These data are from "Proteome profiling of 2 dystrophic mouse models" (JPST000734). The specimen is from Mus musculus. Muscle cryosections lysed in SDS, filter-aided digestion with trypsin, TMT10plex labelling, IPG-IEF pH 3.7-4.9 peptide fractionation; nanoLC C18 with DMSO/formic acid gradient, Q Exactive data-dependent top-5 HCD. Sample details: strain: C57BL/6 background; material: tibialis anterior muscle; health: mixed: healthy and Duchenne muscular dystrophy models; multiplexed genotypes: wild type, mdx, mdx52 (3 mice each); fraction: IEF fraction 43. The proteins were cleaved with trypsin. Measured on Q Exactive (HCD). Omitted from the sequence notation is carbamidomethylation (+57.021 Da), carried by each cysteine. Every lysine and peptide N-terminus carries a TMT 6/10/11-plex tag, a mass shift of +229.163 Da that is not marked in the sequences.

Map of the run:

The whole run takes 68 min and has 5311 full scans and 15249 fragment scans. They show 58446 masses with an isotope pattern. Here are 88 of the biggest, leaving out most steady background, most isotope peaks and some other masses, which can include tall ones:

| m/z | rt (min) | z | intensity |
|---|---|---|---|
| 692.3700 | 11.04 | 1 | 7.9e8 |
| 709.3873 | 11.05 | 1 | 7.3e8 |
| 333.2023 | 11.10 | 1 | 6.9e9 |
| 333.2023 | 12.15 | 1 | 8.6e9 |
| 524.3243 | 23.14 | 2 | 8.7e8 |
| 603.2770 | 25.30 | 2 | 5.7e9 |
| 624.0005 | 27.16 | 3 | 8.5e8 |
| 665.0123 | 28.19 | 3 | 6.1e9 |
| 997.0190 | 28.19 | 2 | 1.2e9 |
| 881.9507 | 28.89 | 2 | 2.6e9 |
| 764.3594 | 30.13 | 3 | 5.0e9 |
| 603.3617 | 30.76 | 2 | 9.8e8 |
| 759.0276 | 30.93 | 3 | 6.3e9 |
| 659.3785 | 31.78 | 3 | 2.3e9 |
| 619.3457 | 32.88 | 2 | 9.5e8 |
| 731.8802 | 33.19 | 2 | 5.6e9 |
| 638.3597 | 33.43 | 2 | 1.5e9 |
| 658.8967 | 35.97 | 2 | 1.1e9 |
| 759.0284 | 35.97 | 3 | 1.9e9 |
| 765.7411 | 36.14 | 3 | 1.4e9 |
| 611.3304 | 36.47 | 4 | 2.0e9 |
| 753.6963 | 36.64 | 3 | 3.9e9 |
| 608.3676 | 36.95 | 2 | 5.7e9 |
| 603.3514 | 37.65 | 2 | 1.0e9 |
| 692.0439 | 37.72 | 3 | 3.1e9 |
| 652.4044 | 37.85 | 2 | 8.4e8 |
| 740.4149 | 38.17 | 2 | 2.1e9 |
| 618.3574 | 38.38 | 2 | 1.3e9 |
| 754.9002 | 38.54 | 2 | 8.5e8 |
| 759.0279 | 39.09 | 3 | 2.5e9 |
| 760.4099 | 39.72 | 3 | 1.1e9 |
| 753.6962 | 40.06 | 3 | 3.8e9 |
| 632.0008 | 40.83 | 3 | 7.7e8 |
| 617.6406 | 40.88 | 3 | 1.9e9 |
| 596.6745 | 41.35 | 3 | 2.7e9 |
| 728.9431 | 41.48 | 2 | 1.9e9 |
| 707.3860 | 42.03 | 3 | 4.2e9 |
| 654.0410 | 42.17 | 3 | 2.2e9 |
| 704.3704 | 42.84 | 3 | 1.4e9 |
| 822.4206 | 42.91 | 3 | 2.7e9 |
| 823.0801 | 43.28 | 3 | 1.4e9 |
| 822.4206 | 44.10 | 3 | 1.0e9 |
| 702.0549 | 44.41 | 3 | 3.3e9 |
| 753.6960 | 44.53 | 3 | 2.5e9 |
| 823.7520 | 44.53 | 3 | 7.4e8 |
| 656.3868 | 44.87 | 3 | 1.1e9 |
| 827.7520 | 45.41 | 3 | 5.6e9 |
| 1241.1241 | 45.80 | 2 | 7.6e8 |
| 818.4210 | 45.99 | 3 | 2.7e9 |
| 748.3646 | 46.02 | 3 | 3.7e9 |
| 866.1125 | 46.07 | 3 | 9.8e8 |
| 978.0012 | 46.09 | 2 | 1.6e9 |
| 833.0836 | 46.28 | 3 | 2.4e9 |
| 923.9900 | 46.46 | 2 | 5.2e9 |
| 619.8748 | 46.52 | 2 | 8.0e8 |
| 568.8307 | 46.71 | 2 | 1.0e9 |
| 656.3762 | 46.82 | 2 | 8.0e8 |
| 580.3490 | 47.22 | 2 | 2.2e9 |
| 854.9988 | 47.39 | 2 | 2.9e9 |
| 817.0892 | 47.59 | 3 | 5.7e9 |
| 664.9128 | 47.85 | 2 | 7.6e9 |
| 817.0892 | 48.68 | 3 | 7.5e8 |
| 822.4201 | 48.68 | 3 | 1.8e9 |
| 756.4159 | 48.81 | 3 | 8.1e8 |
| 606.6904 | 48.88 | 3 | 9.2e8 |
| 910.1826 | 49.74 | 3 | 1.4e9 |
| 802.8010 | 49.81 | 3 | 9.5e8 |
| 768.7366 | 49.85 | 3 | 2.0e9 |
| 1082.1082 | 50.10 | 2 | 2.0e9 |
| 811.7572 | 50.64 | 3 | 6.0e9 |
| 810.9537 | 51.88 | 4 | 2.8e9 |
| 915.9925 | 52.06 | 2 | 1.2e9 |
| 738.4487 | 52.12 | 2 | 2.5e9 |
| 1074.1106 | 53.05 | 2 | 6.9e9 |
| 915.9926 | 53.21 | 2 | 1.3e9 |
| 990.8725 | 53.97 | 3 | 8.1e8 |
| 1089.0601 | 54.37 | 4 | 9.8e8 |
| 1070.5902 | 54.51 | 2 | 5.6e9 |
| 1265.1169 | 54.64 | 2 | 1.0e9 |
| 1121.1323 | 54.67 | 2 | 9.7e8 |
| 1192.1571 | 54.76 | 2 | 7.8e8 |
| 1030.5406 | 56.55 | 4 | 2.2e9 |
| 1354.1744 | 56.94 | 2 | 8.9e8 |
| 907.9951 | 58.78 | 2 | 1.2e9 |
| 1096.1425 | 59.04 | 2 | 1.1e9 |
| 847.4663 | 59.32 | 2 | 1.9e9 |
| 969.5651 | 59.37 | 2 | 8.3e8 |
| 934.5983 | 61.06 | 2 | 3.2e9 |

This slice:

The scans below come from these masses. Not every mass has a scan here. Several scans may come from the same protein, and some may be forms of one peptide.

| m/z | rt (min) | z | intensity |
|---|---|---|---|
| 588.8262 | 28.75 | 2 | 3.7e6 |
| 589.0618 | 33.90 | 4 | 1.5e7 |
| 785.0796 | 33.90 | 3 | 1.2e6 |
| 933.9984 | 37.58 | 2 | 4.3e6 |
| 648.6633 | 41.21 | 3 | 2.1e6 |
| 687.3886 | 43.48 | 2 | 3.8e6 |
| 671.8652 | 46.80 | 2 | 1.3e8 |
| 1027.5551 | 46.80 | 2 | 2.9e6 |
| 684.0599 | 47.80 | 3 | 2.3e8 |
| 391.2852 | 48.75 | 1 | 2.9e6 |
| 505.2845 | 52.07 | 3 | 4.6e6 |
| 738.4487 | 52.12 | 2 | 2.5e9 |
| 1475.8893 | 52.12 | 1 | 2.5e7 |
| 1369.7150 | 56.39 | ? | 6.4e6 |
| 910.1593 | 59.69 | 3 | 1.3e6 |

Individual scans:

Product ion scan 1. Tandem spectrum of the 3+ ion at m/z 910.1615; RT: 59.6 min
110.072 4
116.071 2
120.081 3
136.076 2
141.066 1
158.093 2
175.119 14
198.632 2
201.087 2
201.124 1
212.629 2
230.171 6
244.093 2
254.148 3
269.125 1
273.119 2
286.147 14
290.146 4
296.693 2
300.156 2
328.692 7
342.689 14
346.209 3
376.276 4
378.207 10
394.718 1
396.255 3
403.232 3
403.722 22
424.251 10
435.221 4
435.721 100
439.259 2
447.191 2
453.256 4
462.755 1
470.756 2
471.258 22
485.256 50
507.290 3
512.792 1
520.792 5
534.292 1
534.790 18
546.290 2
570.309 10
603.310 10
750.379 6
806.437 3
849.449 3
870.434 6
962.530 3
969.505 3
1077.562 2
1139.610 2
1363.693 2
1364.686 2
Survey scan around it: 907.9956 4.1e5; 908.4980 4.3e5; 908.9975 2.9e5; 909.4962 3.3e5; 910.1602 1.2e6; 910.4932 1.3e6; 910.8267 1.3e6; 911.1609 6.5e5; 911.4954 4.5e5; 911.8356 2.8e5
Peptide: GHM[Oxidation]LADVVAIIGTQDIVFGE[Methyl]IDR (90%)
Peak identities:
110.072 → imm H
120.081 → imm F
158.093 → y1-NH3
175.119 → y1
201.087 → internal GE[Methyl]
212.629 → b2²⁺
230.171 → intact tag
244.093 → internal QD
273.119 → y2-NH3
286.147 → b3²⁺
290.146 → y2
300.156 → internal LAD
342.689 → b4²⁺
378.207 → b5²⁺
396.255 → a2
403.232 → y3
424.251 → b2
435.721 → b6²⁺
447.191 → internal M[Oxidation]LAD
485.256 → b7²⁺
507.290 → b3-CH4SO
534.790 → b8²⁺
546.290 → y4
570.309 → b9²⁺
603.310 → y5
750.379 → y6
806.437 → b6-CH4SO
849.449 → y7
870.434 → b6
962.530 → y8
969.505 → b7
1077.562 → y9
1139.610 → b9
1363.693 → y12
1364.686 → y12+i

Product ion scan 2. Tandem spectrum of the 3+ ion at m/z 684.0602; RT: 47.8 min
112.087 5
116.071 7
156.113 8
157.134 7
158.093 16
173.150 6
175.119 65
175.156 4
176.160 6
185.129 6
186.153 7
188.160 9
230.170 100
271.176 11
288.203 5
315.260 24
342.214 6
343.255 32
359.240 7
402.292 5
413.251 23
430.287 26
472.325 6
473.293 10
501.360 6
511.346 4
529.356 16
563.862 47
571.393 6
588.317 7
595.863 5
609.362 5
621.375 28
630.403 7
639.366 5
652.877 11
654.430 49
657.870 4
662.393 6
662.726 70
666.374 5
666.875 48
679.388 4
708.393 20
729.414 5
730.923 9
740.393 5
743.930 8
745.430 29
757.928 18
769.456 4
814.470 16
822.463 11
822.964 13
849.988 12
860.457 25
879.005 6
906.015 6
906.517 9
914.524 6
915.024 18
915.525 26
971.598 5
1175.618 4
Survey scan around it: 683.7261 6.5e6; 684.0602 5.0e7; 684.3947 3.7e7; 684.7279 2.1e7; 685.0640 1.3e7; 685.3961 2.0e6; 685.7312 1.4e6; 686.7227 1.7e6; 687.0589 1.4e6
Peptide: LSVTDDKDM[Oxidation]VLALR (99%)
Peak identities:
112.087 → imm R-NH3
158.093 → y1-NH3
175.119 → y1
230.170 → intact tag
271.176 → y2-NH3
288.203 → y2
315.260 → a1
342.214 → y3-NH3
343.255 → b1
359.240 → y3
402.292 → a2
430.287 → b2
472.325 → y4
501.360 → a3
511.346 → b3-H2O
529.356 → b3
563.862 → y8-CH4SO²⁺
571.393 → y5
588.317 → internal DDK
595.863 → y8²⁺
609.362 → b7²⁺
630.403 → b4
654.430 → y6-CH4SO
657.870 → b8-H2O²⁺
662.726 → precursor-CH4SO³⁺
666.875 → b8²⁺
740.393 → b9²⁺
745.430 → b5
769.456 → y7-CH4SO
860.457 → b6

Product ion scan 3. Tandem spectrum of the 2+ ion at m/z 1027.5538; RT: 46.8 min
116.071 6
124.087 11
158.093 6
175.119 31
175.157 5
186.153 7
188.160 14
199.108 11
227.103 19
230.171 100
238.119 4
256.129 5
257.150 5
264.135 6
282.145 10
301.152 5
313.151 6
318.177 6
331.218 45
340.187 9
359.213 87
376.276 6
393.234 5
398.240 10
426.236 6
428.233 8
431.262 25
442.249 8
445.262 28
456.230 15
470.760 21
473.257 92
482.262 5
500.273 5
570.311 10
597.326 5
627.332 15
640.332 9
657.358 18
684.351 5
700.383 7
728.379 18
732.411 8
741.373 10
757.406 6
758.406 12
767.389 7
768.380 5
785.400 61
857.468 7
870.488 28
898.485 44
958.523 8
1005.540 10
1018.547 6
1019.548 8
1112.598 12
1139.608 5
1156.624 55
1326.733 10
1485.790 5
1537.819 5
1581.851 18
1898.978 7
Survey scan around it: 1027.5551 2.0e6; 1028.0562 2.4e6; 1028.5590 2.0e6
Peptide: ENPGTGIPTTVTPEIE[Methyl]R (90%)
Peak identities:
158.093 → y1-NH3
175.119 → y1
199.108 → internal PT
227.103 → internal PE
230.171 → intact tag
238.119 → internal PGT-H2O
256.129 → internal PGT
257.150 → internal IE[Methyl]
301.152 → y2-NH3
313.151 → internal PGTG
318.177 → y2
331.218 → a1
340.187 → internal PEI
359.213 → b1
426.236 → internal PGTGI
431.262 → y3
445.262 → a2
456.230 → b2-NH3
470.760 → y8-H2O²⁺
473.257 → b2
500.273 → internal PTTVT
570.311 → b3
597.326 → internal PTTVTP
627.332 → b4
640.332 → y5-NH3
657.358 → y5
700.383 → a5
728.379 → b5
741.373 → y6-NH3
757.406 → a6
758.406 → y6
767.389 → b6-H2O
768.380 → b6-NH3
785.400 → b6
857.468 → y7
870.488 → a7
898.485 → b7
958.523 → y8
1018.547 → precursor-H2O²⁺
1156.624 → y10
1326.733 → y12
1581.851 → y15

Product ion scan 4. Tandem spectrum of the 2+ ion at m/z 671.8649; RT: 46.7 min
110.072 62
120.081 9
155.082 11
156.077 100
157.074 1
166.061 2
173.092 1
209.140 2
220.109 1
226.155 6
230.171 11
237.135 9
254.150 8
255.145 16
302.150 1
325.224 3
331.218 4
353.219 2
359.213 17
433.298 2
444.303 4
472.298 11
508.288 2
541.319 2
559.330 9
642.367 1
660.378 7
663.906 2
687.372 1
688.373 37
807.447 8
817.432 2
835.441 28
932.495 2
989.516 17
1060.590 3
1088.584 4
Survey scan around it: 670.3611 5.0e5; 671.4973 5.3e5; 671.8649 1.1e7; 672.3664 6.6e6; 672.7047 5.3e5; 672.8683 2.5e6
Peptide: EISEFPGVVH (99%)
Peak identities:
110.072 → imm H
120.081 → imm F
155.082 → internal PG
156.077 → y1
230.171 → intact tag
237.135 → y2-H2O
254.150 → internal PGV
255.145 → y2
302.150 → internal FPG
331.218 → a1
353.219 → internal PGVV
359.213 → b1
444.303 → a2
472.298 → b2
508.288 → y5
541.319 → b3-H2O
559.330 → b3
660.378 → a4
688.373 → b4
807.447 → a5
817.432 → b5-H2O
835.441 → b5
932.495 → b6
989.516 → b7
1060.590 → a8
1088.584 → b8

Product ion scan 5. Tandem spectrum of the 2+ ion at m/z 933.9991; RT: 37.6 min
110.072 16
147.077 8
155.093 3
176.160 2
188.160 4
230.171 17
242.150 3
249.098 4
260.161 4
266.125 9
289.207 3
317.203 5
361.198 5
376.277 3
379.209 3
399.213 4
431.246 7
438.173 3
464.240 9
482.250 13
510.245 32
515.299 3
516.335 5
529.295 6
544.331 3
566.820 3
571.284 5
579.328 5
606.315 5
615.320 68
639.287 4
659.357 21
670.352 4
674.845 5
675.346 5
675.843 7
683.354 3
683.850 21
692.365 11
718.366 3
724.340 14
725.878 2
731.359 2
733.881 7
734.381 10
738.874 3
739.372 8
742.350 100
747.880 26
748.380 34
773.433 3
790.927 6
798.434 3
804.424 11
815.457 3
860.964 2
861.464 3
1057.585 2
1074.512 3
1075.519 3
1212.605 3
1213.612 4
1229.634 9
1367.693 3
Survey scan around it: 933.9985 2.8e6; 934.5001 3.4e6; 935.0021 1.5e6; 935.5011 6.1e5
Peptide: no peptide assigned

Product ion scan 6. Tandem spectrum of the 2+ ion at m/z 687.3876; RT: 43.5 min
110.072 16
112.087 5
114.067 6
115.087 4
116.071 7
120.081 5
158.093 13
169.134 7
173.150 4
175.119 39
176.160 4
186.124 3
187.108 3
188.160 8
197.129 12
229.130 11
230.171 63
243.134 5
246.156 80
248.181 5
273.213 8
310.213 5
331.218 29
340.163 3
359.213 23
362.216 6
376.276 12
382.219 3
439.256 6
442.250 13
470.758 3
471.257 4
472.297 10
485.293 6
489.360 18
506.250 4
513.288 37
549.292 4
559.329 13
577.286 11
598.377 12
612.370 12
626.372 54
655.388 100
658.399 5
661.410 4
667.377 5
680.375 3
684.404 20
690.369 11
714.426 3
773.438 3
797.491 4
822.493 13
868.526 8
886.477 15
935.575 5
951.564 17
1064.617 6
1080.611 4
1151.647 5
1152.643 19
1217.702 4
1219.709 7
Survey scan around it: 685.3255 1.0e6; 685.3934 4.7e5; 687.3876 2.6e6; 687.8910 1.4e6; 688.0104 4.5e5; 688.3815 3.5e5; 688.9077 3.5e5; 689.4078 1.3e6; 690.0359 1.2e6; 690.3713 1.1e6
Peptide: EM[Oxidation]AIPVLEAR (99%)
Peak identities:
112.087 → imm R-NH3
158.093 → y1-NH3
175.119 → y1
229.130 → y2-NH3
230.171 → intact tag
246.156 → y2
310.213 → internal IPV
331.218 → a1
359.213 → b1
439.256 → internal PVLE
442.250 → b2-CH4SO
471.257 → y4-NH3
506.250 → b2
513.288 → b3-CH4SO
549.292 → a3
577.286 → b3
626.372 → b4-CH4SO
655.388 → precursor-CH4SO²⁺
667.377 → y6-NH3
684.404 → y6
690.369 → b4
797.491 → y7
822.493 → b6-CH4SO
868.526 → y8
935.575 → b7-CH4SO
951.564 → y9-CH4SO
1064.617 → b8-CH4SO

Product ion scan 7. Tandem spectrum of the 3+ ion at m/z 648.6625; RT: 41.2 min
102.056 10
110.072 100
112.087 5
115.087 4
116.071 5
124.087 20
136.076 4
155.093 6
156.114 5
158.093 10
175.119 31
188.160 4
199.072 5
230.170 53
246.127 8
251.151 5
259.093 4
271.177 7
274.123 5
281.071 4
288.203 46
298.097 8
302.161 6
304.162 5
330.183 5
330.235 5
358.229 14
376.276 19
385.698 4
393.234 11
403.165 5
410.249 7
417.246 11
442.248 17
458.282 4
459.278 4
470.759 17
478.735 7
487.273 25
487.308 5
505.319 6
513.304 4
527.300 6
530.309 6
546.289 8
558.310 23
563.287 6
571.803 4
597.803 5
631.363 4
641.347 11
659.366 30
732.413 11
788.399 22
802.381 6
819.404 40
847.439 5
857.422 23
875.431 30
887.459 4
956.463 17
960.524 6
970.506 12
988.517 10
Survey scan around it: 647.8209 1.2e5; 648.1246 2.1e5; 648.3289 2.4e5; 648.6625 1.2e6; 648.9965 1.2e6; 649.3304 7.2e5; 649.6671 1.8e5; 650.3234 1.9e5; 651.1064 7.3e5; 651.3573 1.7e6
Peptide: QEATESLHCLEELR (99%)
Peak identities:
102.056 → imm E
110.072 → imm H
112.087 → imm R-NH3
158.093 → y1-NH3
175.119 → y1
230.170 → intact tag
246.127 → internal CL-CO
251.151 → internal LH
259.093 → internal EE
271.177 → y2-NH3
274.123 → internal CL
288.203 → y2
298.097 → internal HC
330.235 → a1
358.229 → b1
403.165 → internal CLE
417.246 → y3
459.278 → a2
478.735 → y7²⁺
487.273 → b2
530.309 → a3
546.289 → y4
558.310 → b3
563.287 → b8²⁺
641.347 → b4-H2O
788.399 → b5
802.381 → y6-NH3
819.404 → y6
847.439 → a6
857.422 → b6-H2O
875.431 → b6
956.463 → y7
960.524 → a7
970.506 → b7-H2O
988.517 → b7

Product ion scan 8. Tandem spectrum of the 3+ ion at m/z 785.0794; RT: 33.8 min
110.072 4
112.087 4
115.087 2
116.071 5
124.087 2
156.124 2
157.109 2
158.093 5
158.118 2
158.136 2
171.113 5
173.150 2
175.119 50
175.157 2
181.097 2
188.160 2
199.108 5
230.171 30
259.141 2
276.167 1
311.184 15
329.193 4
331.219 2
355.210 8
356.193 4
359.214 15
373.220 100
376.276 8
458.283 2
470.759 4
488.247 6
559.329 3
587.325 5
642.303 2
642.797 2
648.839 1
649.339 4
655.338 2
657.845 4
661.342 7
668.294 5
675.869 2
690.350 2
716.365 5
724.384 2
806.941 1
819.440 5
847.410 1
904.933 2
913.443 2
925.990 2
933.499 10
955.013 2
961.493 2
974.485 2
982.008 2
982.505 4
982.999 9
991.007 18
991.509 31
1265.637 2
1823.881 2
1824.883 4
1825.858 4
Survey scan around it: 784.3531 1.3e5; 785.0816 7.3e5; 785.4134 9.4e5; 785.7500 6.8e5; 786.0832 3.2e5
Peptide: EVEEYKNFRPDDPTR (99%)
Peak identities:
112.087 → imm R-NH3
157.109 → y1-H2O
158.093 → y1-NH3
171.113 → internal PT-CO
175.119 → y1
181.097 → internal PT-H2O
199.108 → internal PT
230.171 → intact tag
259.141 → y2-NH3
276.167 → y2
331.219 → a1
355.210 → y3-H2O
356.193 → y3-NH3
359.214 → b1
373.220 → y3
458.283 → b2
488.247 → y4
559.329 → a3
587.325 → b3
675.869 → b7²⁺
716.365 → b4
819.440 → y11²⁺
933.499 → b11²⁺
982.008 → b12-H2O²⁺
982.505 → b12-H2O²⁺+i
982.999 → b12-H2O²⁺+2i
991.007 → b12²⁺
991.509 → b12²⁺+i

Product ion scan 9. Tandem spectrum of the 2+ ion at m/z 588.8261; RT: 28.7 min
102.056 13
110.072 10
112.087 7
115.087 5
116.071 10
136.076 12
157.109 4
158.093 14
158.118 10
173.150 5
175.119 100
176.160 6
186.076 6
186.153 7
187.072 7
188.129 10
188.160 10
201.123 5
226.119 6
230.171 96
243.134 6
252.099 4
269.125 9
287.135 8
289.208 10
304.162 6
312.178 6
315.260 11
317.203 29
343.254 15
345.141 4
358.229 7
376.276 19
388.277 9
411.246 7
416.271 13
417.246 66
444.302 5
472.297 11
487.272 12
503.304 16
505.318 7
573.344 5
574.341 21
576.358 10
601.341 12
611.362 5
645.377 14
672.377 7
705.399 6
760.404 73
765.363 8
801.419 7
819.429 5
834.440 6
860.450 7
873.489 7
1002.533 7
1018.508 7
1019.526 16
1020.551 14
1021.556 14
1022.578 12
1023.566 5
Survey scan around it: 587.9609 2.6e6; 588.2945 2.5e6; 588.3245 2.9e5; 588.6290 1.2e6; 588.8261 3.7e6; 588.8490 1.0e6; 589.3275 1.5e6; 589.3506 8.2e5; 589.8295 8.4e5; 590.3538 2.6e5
Peptide: SVSAADIER (99%)
Peak identities:
102.056 → imm E
112.087 → imm R-NH3
157.109 → y1-H2O
158.093 → y1-NH3
175.119 → y1
187.072 → internal AD
230.171 → intact tag
243.134 → internal IE
287.135 → y2-NH3
289.208 → a1
304.162 → y2
317.203 → b1
345.141 → internal SAAD
388.277 → a2
416.271 → b2
417.246 → y3
503.304 → b3
574.341 → b4
645.377 → b5
760.404 → b6
860.450 → y8
873.489 → b7
1002.533 → b8

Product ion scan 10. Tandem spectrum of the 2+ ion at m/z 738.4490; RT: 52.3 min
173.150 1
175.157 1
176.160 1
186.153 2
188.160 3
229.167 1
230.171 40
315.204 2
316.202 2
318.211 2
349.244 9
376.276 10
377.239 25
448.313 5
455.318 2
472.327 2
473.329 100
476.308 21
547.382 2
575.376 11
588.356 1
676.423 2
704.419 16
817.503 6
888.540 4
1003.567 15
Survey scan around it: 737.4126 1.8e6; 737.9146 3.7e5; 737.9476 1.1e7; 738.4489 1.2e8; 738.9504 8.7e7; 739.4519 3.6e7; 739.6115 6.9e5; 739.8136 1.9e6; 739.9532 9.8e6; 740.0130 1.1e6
Peptide: FVVELADPK (99%)
Peak identities:
230.171 → intact tag
349.244 → a1
376.276 → y1
377.239 → b1
448.313 → a2
455.318 → y2-H2O
473.329 → y2
476.308 → b2
547.382 → a3
575.376 → b3
588.356 → y3
676.423 → a4
704.419 → b4
817.503 → b5
888.540 → b6
1003.567 → b7

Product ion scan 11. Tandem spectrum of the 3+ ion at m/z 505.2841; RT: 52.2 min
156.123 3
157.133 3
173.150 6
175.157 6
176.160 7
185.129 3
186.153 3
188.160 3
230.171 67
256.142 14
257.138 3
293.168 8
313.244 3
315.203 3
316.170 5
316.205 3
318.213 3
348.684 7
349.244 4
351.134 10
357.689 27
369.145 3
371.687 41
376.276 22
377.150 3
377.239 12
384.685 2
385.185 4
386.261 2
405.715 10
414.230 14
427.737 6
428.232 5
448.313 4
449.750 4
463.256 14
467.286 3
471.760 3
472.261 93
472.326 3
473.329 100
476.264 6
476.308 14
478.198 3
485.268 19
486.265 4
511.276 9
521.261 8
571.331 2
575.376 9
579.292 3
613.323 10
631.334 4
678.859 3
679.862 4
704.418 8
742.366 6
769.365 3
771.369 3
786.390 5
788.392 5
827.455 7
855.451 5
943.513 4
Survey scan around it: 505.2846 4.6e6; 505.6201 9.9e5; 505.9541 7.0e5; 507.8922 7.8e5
Relative to scan 10, the neutral mass is about 37.95 Da heavier. Shared peaks include scan 10's b1, b2, b3, y1 and y2. Moved by the same mass: scan 10's b4 to 742.366, b5 to 855.451.
Peptide: FVVELADPK plus a calcium ion in place of two protons (+37.947 Da), site not determined (90%)
Peak identities:
230.171 → intact tag
349.244 → a1
376.276 → y1
377.239 → b1
448.313 → a2
473.329 → y2
476.308 → b2
571.331 → y3-NH3
575.376 → b3
742.366 → b4
827.455 → a5
855.451 → b5

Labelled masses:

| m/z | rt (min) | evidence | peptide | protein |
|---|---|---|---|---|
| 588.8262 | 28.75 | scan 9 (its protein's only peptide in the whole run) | SVSAADIER | Katna1 (rests on one peptide) |
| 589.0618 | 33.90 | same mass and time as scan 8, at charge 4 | EVEEYKNFRPDDPTR | Dnm2 |
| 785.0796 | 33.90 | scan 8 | EVEEYKNFRPDDPTR | Dnm2 |
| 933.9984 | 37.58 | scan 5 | no label | - |
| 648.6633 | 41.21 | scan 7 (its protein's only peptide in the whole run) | QEATESLHCLEELR | Akap9 (rests on one peptide) |
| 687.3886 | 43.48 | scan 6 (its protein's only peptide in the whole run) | EM[Oxidation]AIPVLEAR | Aldh18a1 (rests on one peptide) |
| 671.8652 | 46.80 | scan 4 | EISEFPGVVH | Neb |
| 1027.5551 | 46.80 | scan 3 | ENPGTGIPTTVTPEIE[Methyl]R | Neb |
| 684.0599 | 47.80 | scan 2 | LSVTDDKDM[Oxidation]VLALR | Neb |
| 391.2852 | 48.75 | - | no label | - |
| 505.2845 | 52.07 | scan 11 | FVVELADPK with a calcium ion in place of two protons (+37.947 Da); the site is not settled | Mybpc1 |
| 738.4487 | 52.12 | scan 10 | FVVELADPK | Mybpc1 |
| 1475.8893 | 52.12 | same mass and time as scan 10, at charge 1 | FVVELADPK | Mybpc1 |
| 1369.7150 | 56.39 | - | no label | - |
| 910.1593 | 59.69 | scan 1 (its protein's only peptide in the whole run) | GHM[Oxidation]LADVVAIIGTQDIVFGE[Methyl]IDR | Ndufs2 (rests on one peptide) |

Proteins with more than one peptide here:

- Scans 2, 3 and 4: 3 peptides of Nebulin (Neb, A0A571BF58). These scans cover residues 5235-5244, 6353-6366 and 6977-6993 of its 7523 residues.